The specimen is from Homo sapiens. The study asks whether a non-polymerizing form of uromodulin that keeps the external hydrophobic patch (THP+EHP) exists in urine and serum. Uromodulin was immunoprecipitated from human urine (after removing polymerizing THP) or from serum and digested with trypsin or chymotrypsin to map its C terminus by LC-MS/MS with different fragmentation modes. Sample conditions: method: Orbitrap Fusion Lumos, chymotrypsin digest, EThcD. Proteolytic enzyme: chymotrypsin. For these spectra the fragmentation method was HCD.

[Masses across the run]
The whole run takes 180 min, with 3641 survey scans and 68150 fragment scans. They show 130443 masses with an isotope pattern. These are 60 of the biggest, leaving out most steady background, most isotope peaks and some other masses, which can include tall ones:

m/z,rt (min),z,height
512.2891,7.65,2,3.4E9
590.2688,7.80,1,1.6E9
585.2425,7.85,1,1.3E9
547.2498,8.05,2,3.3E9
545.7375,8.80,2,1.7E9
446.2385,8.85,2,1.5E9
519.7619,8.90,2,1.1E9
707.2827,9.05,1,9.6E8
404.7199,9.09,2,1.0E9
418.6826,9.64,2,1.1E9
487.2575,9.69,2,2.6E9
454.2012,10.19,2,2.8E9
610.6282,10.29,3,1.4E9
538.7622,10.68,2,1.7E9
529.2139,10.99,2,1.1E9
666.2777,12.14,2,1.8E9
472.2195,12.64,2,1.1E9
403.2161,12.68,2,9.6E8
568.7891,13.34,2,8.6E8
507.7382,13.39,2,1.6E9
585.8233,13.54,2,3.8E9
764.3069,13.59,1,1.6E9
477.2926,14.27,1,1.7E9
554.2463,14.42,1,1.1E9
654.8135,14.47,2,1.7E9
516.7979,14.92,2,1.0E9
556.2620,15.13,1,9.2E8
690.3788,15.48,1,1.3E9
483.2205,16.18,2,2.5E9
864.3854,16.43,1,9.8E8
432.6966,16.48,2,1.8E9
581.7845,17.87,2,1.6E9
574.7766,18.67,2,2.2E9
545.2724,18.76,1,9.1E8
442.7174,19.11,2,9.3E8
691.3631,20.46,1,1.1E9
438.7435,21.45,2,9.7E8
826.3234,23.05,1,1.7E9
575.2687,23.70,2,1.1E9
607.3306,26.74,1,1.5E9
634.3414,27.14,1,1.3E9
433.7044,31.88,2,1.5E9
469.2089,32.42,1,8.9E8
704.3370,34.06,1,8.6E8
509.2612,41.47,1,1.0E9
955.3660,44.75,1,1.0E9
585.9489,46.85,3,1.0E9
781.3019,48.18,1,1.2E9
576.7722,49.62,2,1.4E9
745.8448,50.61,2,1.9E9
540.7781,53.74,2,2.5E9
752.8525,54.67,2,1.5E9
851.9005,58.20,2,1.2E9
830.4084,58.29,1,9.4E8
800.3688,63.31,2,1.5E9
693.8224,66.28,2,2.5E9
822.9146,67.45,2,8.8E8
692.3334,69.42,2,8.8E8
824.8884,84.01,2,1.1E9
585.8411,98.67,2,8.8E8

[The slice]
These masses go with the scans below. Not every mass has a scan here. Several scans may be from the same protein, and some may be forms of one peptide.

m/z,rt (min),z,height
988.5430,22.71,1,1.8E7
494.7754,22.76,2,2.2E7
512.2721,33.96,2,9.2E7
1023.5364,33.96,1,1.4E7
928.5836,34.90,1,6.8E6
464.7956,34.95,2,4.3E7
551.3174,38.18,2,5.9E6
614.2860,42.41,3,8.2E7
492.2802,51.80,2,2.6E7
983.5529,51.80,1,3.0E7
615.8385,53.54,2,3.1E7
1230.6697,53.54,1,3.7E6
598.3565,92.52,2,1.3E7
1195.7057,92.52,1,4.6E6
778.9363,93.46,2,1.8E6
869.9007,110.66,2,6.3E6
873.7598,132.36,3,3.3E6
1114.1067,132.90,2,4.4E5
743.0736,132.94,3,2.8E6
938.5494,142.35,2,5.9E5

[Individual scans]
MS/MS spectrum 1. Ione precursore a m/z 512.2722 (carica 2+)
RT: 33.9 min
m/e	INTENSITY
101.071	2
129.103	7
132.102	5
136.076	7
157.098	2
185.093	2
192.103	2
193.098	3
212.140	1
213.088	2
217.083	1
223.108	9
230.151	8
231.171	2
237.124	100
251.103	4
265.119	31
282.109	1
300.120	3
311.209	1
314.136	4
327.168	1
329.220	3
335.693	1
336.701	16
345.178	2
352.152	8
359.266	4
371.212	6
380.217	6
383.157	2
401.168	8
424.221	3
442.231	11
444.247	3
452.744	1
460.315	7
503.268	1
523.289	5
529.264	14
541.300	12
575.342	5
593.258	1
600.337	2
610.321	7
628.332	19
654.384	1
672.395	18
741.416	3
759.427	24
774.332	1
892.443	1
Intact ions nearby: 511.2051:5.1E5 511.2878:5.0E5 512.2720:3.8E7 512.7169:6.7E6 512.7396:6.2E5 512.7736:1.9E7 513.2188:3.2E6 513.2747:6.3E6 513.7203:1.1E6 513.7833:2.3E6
Peak labels:
y1 +L	132.102
y2 +V	231.171
y3 +K	359.266
y4 +T	460.315
y5 +D	575.342
y6 +P	672.395
y6++	336.701
y7 +S	759.427
y7++	380.217
b2 +TY	265.119
b3 +S	352.152
b8	892.443
y6-H2O	654.384
y7-H2O	741.416
y7-H2O++	371.212
y8-H2O++	452.744
a2	237.124
prec-H2O++	503.268
internal-SP-CO	157.098
internal-SP	185.093
internal-TK-H2O	212.140
internal-PD	213.088
internal-DT	217.083
internal-YS-CO	223.108
internal-TK	230.151
internal-YS	251.103
internal-SPD-H2O	282.109
internal-SPD	300.120
internal-TKV-H2O	311.209
internal-PDT	314.136
internal-DTK-H2O	327.168
internal-TKV	329.220
internal-DTK	345.178
internal-SPDT	401.168
internal-PDTK	442.231
internal-DTKV	444.247
internal-PDTKV	541.300
imm. Y	136.076
Assignment: TYSPDTKVL
How sure: firm

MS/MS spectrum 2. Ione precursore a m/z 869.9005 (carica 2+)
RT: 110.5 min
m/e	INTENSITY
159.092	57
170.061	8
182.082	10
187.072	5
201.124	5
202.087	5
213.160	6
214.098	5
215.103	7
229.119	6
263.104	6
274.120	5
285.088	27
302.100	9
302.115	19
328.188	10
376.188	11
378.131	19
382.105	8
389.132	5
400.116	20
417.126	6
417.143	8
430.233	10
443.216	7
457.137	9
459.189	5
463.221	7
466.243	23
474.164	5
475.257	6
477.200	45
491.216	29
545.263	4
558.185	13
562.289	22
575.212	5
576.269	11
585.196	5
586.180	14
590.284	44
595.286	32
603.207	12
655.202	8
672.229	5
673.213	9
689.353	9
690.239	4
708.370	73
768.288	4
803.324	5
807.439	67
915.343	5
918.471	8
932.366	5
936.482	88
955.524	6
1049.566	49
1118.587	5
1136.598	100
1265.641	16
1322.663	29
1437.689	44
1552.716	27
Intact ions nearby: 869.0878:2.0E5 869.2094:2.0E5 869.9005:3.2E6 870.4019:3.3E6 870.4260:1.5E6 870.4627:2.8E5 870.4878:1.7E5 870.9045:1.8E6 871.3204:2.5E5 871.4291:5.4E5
Peak labels:
y1 +Y	182.082
y4 +RGA	466.243
y5 +E	595.286
y6 +L	708.370
y7 +V	807.439
y8 +E	936.482
y9 +L	1049.566
y10 +S	1136.598
y11 +E	1265.641
y12 +G	1322.663
y13 +D	1437.689
y14 +D	1552.716
b2 +WD	302.115
b3 +D	417.143
b4 +G	474.164
b5 +E	603.207
b6 +S	690.239
b7 +L	803.324
b8 +E	932.366
y8-H2O	918.471
y10-H2O	1118.587
b5-H2O	585.196
b6-H2O	672.229
a2	274.120
a5	575.212
internal-GE	187.072
internal-SL	201.124
internal-VL	213.160
internal-EV	229.119
internal-DGE	302.100
internal-DGES	389.132
internal-DDGE	417.126
imm. W	159.092
Assignment: WDDGESLEVLERGAY
How sure: firm

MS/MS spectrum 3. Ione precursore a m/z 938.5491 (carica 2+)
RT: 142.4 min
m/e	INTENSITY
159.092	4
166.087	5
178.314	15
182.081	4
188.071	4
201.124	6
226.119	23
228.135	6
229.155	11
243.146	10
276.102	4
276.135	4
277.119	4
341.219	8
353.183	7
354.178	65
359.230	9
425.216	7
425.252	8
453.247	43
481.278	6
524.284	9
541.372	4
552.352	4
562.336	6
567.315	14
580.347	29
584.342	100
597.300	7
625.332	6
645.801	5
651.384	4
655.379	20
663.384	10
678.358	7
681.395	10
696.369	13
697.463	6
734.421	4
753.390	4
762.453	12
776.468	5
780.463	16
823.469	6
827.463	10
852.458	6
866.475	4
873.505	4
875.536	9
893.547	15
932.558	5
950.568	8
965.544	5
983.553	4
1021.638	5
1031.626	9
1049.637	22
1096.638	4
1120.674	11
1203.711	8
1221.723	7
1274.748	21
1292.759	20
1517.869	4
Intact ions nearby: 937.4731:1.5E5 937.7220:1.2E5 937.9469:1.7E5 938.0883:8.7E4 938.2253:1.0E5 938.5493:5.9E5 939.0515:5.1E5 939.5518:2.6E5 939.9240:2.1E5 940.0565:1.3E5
Peak labels:
y3 +QVL	359.230
y5 +PQ	584.342
y6 +A	655.379
y8 +AT	827.463
y10 +GV	983.553
y11 +L	1096.638
b3 +[Gln->pyro-Glu]-QLQ	353.183
b4 +K	481.278
b5 +V	580.347
b6 +T	681.395
b7 +V	780.463
b8 +L	893.547
b9 +G	950.568
b10 +V	1049.637
b11 +A	1120.674
b12 +T	1221.723
b13 +A	1292.759
b15 +PQ	1517.869
b16++ +Q	823.469
y3-H2O	341.219
y5-NH3	567.315
y10-H2O	965.544
b5-H2O	562.336
b6-H2O	663.384
b8-H2O	875.536
b9-H2O	932.558
b10-H2O	1031.626
b12-H2O	1203.711
b13-H2O	1274.748
a5	552.352
a10	1021.638
internal-VT	201.124
internal-PQ	226.119
internal-QV	228.135
internal-PQQ	354.178
internal-APQQ	425.216
internal-PQQV	453.247
Assignment: [Gln->pyro-Glu]-QLQKVTVLGVATAPQQVL
How sure: firm

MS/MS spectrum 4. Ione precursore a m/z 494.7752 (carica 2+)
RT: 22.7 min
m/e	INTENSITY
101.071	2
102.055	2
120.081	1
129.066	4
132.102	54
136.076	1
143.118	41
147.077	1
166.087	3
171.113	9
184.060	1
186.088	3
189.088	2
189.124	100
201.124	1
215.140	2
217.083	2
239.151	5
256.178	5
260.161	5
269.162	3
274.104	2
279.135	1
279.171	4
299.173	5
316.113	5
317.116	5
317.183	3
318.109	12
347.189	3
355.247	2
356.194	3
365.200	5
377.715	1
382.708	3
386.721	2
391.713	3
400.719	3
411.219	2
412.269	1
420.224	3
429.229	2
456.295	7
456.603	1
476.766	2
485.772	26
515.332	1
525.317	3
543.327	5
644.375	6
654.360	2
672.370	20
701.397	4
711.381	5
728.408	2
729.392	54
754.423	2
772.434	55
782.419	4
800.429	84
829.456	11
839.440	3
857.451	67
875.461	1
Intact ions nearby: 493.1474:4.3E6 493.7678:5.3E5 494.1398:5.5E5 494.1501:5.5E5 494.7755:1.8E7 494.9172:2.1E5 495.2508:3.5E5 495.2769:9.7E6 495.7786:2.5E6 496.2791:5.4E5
Peak labels:
y1 +L	132.102
y2 +G	189.124
y3 +A	260.161
y4 +G	317.183
b2 +VR	256.178
b3 +V	355.247
b4 +T	456.295
b5 +S	543.327
b6 +E	672.370
b7 +G	729.392
b7++	365.200
b8 +A	800.429
b8++	400.719
b9 +G	857.451
b9++	429.229
y2-H2O	171.113
y4-H2O	299.173
b2-NH3	239.151
b5-H2O	525.317
b6-H2O	654.360
b7-H2O	711.381
b7-H2O++	356.194
b8-H2O	782.419
b8-H2O++	391.713
b9-H2O	839.440
b9-H2O++	420.224
a5	515.332
a6	644.375
a7	701.397
a8	772.434
a9	829.456
prec-H2O++	485.772
internal-GA-CO	101.071
internal-GA	129.066
internal-GAG	186.088
internal-TS	189.088
internal-VT	201.124
internal-SE	217.083
internal-SEG	274.104
imm. E	102.055
Assignment: VRVTSEGAGL
How sure: firm

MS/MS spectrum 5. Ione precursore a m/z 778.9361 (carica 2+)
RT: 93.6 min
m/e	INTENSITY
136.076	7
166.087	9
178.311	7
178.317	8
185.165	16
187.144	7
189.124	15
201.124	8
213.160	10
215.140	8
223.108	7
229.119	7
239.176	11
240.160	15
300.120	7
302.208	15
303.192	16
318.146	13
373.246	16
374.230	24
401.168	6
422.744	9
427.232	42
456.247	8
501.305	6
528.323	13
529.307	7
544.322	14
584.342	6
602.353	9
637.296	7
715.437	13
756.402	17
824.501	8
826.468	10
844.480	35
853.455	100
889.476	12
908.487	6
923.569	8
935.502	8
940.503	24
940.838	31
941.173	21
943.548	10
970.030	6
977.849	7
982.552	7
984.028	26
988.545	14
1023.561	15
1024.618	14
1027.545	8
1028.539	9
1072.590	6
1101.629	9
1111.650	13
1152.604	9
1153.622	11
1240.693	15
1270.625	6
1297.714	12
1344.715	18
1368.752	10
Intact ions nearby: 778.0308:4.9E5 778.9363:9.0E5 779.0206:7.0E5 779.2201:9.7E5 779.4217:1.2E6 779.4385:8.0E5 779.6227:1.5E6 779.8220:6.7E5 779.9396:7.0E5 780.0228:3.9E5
Relative to scan 4, the neutral mass is about 568.32 Da heavier. Recurring here: scan 4's y2. Shifted by that mass: that scan's b2 to 824.501 (b7 here), b3 to 923.569 (b8 here), b4 to 1024.618 (b9 here), b5 to 1111.650 (b10 here), b6 to 1240.693 (b11 here).
Peak labels:
y2 +GL	189.124
y9	889.476
y10 +V	988.545
y11 +L	1101.629
y13 +NE	1344.715
b2 +IV	213.160
b4 +NE	456.247
b7 +LVR	824.501
b8 +V	923.569
b9 +T	1024.618
b10 +S	1111.650
b11 +E	1240.693
b12 +G	1297.714
b13 +A	1368.752
a2	185.165
Assignment: IVNELVRVTSEGAGL
How sure: firm

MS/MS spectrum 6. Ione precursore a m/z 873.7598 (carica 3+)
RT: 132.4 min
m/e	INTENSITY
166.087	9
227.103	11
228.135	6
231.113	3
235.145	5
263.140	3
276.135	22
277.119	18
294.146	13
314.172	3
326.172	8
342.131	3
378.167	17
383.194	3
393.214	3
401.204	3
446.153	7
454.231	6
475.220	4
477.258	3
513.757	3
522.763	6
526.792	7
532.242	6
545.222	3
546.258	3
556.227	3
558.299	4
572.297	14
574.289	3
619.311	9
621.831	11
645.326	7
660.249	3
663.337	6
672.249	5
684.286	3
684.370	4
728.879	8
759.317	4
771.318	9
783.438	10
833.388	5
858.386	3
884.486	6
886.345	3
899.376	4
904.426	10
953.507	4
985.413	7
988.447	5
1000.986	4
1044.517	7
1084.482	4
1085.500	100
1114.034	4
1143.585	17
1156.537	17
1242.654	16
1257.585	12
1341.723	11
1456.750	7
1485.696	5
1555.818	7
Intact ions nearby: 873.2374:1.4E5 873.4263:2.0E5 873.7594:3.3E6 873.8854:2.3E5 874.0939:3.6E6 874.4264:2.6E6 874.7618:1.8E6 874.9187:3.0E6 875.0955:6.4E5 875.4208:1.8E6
Peak labels: no ion series assigned
Assignment: unidentified

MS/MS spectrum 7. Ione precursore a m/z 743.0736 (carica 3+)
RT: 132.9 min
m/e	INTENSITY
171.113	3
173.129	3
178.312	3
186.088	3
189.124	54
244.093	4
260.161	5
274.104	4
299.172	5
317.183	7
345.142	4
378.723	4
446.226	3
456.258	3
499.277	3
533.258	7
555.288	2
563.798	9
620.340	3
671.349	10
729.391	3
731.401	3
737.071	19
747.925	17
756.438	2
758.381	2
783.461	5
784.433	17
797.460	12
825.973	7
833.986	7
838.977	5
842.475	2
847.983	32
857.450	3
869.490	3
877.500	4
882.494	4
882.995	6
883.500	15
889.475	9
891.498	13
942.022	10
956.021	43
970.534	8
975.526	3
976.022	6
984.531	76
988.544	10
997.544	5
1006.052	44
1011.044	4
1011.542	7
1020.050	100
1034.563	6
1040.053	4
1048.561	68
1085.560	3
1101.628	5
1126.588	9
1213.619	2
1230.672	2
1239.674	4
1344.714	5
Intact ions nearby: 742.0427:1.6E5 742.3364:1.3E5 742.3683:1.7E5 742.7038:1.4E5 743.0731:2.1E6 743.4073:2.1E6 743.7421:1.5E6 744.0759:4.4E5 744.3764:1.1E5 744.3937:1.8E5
Compared with scan 5, the neutral mass is about 670.34 Da heavier. The peaks in common include scan 5's y2, y9, y10, y11 and y13. Shifted by that mass: that scan's b2 to 883.500 (b8 here), b4 to 1126.588 (b10 here).
Peak labels:
y2 +GL	189.124
y3 +A	260.161
y4 +G	317.183
y5 +E	446.226
y6 +S	533.258
y9 +RVT	889.475
y10 +V	988.544
y11 +L	1101.628
y12 +E	1230.672
y13 +N	1344.714
b4	456.258
b6 +NT	671.349
b7 +I	784.433
b8 +V	883.500
b9 +N	997.544
b9++	499.277
b10 +E	1126.588
b10++	563.798
b11 +L	1239.674
b11++	620.340
b13++ +VR	747.925
b14++ +V	797.460
b15++ +T	847.983
b16++ +S	891.498
b17++ +E	956.021
b18++ +G	984.531
b19++ +A	1020.050
b20++ +G	1048.561
y2-H2O	171.113
y4-H2O	299.172
y10-H2O	970.534
b10-NH3++	555.288
b15-H2O++	838.977
b16-H2O++	882.494
b18-H2O++	975.526
b18-NH3++	976.022
b19-H2O++	1011.044
b19-NH3++	1011.542
b20-NH3++	1040.053
a7	756.438
prec-H2O+++	737.071
internal-GAG	186.088
internal-NE	244.093
internal-SEG	274.104
internal-SEGA	345.142
b16-H2O++ isotope	882.995
Assignment: LARN[Deamidated]NTIVNELVRVTSEGAGL
How sure: good
Next best: LARNN[Deamidated]TIVNELVRVTSEGAGL (speculative)
Positional isomers that this scan does not fully resolve.

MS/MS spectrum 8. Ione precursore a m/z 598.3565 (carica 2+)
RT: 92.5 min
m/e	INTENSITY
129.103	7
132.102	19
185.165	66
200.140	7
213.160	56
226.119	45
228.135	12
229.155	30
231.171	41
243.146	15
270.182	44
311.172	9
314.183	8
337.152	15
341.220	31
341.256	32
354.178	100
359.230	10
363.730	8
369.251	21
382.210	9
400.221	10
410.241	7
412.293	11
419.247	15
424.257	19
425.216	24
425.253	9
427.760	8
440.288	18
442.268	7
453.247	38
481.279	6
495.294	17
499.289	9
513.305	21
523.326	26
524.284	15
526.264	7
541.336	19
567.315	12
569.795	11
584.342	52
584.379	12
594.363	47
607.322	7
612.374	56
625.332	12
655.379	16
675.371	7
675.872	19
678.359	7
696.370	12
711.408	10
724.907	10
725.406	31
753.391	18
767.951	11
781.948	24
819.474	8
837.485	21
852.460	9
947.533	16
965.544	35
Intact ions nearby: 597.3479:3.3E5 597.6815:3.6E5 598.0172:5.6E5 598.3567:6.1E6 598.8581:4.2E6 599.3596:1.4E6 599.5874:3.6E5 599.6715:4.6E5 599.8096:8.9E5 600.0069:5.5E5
Relative to scan 3, this peptide measures about 680.39 Da lighter. Shared peaks include that scan's y3, y5 and y6. Moved by the same mass: scan 3's b8 to 213.160 (b2 here), b9 to 270.182 (b3 here), b10 to 369.251 (b4 here), b11 to 440.288 (b5 here), b12 to 541.336 (b6 here).
Peak labels:
y1 +L	132.102
y2 +V	231.171
y3 +Q	359.230
y5 +PQ	584.342
y6 +A	655.379
b2 +VL	213.160
b3 +G	270.182
b4 +V	369.251
b5 +A	440.288
b6 +T	541.336
b7 +A	612.374
b9 +PQ	837.485
b10 +Q	965.544
y3-H2O	341.220
y5-NH3	567.315
b6-H2O	523.326
b7-H2O	594.363
b9-H2O	819.474
b10-H2O	947.533
a2	185.165
a4	341.256
a5	412.293
a7	584.379
internal-QV-CO	200.140
internal-PQ	226.119
internal-QV	228.135
internal-PQQ	354.178
internal-APQQ	425.216
internal-PQQV	453.247
Assignment: VLGVATAPQQVL
How sure: firm

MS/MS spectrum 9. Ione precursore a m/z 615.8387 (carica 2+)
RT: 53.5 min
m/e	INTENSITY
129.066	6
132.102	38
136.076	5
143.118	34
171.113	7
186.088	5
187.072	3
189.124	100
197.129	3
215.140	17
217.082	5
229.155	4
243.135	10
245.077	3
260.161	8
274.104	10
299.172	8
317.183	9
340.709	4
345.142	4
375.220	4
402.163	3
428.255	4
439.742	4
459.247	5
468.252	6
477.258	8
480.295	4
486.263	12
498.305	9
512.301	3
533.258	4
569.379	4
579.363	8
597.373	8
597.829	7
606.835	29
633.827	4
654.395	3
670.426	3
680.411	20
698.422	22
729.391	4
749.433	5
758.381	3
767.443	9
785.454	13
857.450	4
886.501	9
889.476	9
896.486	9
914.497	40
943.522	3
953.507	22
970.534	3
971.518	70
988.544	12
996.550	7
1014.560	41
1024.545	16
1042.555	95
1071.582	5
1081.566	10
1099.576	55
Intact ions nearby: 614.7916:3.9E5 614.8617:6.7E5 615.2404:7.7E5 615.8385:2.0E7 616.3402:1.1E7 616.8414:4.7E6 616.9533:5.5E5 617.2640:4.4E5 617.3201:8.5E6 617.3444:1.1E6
Against scan 4, the neutral mass is about 242.13 Da heavier. Shared peaks include scan 4's y1, y2, y3 and y4. Moved by the same mass: that scan's b2 to 498.305 (b4 here), b3 to 597.373 (b5 here), b4 to 698.422 (b6 here), b5 to 785.454 (b7 here), b6 to 914.497 (b8 here).
Peak labels:
y1 +L	132.102
y2 +G	189.124
y3 +A	260.161
y4 +G	317.183
y6 +SE	533.258
y9 +RVT	889.476
y10 +V	988.544
b2 +EL	243.135
b4 +VR	498.305
b5 +V	597.373
b6 +T	698.422
b7 +S	785.454
b8 +E	914.497
b9 +G	971.518
b9++	486.263
b10 +A	1042.555
b11 +G	1099.576
y2-H2O	171.113
y4-H2O	299.172
y10-H2O	970.534
b4-H2O	480.295
b5-H2O	579.363
b6-H2O	680.411
b6-H2O++	340.709
b7-H2O	767.443
b8-H2O	896.486
b9-H2O	953.507
b9-H2O++	477.258
b10-H2O	1024.545
b11-H2O	1081.566
a2	215.140
a5	569.379
a6	670.426
a8	886.501
a9	943.522
a10	1014.560
a11	1071.582
prec-H2O++	606.835
internal-GA	129.066
internal-GAG	186.088
internal-EG	187.072
internal-SE	217.082
internal-SEG	274.104
internal-SEGA	345.142
Assignment: ELVRVTSEGAGL
How sure: firm

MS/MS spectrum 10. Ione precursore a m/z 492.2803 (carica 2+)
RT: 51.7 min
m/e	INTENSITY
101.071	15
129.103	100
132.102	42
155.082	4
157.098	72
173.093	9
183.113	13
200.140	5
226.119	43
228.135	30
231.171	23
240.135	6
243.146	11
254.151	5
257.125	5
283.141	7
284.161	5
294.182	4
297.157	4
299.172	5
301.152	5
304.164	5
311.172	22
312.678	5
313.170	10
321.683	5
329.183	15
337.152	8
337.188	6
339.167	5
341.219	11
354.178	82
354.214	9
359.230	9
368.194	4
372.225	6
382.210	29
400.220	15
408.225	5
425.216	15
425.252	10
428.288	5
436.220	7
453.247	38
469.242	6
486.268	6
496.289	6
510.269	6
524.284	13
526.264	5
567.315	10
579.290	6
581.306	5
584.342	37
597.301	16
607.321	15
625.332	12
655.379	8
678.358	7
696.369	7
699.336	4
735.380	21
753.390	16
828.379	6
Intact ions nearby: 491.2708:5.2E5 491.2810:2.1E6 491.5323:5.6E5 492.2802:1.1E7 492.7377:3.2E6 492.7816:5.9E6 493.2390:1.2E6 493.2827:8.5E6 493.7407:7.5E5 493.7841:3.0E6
Relative to scan 8, this peptide measures about 212.15 Da lighter. Shared peaks include that scan's y1, y2, y3, y5 and y6. Shifted by that mass: scan 8's b4 to 157.098 (b2 here), b5 to 228.135 (b3 here), b6 to 329.183 (b4 here), b7 to 400.220 (b5 here), b9 to 625.332 (b7 here).
Peak labels:
y1 +L	132.102
y2 +V	231.171
y3 +Q	359.230
y5 +PQ	584.342
y6 +A	655.379
b2 +GV	157.098
b3 +A	228.135
b4 +T	329.183
b5 +A	400.220
b7 +PQ	625.332
b8 +Q	753.390
y3-H2O	341.219
y5-NH3	567.315
b4-H2O	311.172
b5-H2O	382.210
b7-H2O	607.321
b8-H2O	735.380
a2	129.103
a3	200.140
a5	372.225
internal-AT-H2O	155.082
internal-AT	173.093
internal-PQ	226.119
internal-QQ	257.125
internal-APQ	297.157
internal-PQQ	354.178
internal-APQQ	425.216
internal-PQQV	453.247
imm. Q	101.071
Assignment: GVATAPQQVL
How sure: firm

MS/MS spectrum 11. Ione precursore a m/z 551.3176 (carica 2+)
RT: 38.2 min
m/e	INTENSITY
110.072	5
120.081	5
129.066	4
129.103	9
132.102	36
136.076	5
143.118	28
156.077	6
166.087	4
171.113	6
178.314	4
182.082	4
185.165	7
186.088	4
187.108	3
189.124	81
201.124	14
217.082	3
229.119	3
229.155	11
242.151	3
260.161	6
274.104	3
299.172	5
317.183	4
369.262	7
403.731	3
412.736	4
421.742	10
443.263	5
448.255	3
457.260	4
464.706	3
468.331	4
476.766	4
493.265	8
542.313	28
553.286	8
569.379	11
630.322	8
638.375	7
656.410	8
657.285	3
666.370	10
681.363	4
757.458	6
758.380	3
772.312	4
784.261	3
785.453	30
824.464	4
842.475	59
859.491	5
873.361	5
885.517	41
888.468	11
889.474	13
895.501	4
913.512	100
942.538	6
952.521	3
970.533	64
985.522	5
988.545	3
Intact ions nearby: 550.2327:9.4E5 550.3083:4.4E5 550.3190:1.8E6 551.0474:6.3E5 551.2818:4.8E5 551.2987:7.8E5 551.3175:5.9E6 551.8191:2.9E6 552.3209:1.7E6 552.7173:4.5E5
Against scan 4, this peptide measures about 113.08 Da heavier. Shared peaks include that scan's y1, y2, y3 and y4. Moved by the same mass: that scan's b2 to 369.262 (b3 here), b3 to 468.331 (b4 here), b4 to 569.379 (b5 here), b5 to 656.410 (b6 here), b6 to 785.453 (b7 here).
Peak labels:
y1 +L	132.102
y2 +G	189.124
y3 +A	260.161
y4 +G	317.183
y9	889.474
y10 +V	988.545
b3 +LVR	369.262
b4 +V	468.331
b5 +T	569.379
b6 +S	656.410
b7 +E	785.453
b8 +G	842.475
b8++	421.742
b9 +A	913.512
b9++	457.260
b10 +G	970.533
y2-H2O	171.113
y3-H2O	242.151
y4-H2O	299.172
b8-H2O	824.464
b8-H2O++	412.736
b9-H2O	895.501
b9-H2O++	448.255
b10-H2O	952.521
b10-H2O++	476.766
a2	185.165
a7	757.458
a9	885.517
a10	942.538
prec-H2O++	542.313
internal-GA	129.066
internal-GAG	186.088
internal-VT	201.124
internal-SE	217.082
internal-SEG	274.104
Assignment: LVRVTSEGAGL
How sure: firm

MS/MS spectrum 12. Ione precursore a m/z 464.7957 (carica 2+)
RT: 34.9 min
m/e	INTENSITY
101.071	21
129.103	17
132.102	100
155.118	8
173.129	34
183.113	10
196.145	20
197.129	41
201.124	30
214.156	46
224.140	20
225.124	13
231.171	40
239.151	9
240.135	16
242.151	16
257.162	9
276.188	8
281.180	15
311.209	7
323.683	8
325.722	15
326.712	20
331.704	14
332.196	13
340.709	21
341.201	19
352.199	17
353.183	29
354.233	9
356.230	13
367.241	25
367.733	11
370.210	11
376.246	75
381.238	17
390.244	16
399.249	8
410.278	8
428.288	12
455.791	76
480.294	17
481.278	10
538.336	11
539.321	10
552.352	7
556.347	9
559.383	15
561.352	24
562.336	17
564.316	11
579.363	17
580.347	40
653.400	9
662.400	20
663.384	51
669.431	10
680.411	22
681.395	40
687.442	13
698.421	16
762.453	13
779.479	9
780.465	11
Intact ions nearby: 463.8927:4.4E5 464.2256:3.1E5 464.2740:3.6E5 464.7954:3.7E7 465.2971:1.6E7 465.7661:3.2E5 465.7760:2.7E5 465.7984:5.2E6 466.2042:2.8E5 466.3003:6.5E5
Peak labels:
y1 +L	132.102
y2 +V	231.171
y5 +KVT	559.383
y6 +Q	687.442
b2 +QL	242.151
b3 +Q	370.210
b6 +KVT	698.421
b7++ +V	399.249
y6-H2O	669.431
b2-H2O	224.140
b2-NH3	225.124
b3-H2O	352.199
b3-NH3	353.183
b4-H2O	480.294
b4-NH3	481.278
b5-H2O	579.363
b5-NH3	580.347
b6-H2O	680.411
b6-NH3	681.395
b6-H2O++	340.709
b6-NH3++	341.201
b7-H2O	779.479
b7-NH3	780.465
b7-H2O++	390.244
a1	101.071
a2	214.156
prec-H2O++	455.791
internal-VT-CO	173.129
internal-VT-H2O	183.113
internal-VT	201.124
internal-QK	257.162
internal-QKV	356.230
internal-KVTV	428.288
Assignment: QLQKVTVL
How sure: firm

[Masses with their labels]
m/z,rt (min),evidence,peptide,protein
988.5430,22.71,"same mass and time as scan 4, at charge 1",VRVTSEGAGL,GAA
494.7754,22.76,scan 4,VRVTSEGAGL,GAA
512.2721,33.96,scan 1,TYSPDTKVL,GAA
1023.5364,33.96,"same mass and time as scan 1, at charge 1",TYSPDTKVL,GAA
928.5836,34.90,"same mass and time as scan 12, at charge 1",QLQKVTVL,GAA
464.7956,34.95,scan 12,QLQKVTVL,GAA
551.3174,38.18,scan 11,LVRVTSEGAGL,GAA
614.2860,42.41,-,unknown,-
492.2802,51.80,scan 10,GVATAPQQVL,GAA
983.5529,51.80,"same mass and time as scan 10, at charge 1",GVATAPQQVL,GAA
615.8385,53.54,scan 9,ELVRVTSEGAGL,GAA
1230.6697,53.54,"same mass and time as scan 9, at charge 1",ELVRVTSEGAGL,GAA
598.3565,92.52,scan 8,VLGVATAPQQVL,GAA
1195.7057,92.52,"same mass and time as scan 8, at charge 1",VLGVATAPQQVL,GAA
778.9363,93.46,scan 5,IVNELVRVTSEGAGL,GAA
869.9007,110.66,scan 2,WDDGESLEVLERGAY,GAA
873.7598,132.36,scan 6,unknown,-
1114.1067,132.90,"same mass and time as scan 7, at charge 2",LARN[Deamidated]NTIVNELVRVTSEGAGL (site uncertain),GAA
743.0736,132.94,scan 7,LARN[Deamidated]NTIVNELVRVTSEGAGL (site uncertain),GAA
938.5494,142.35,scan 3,[Gln->pyro-Glu]-QLQKVTVLGVATAPQQVL,GAA

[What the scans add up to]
- Scans 1, 2, 3, 4, 5, 7, 8, 9, 10, 11 and 12: 11 peptides of Lysosomal alpha-glucosidase (GAA, P10253). These scans cover residues 859-873, 879-917 and 927-935 of its 952 residues.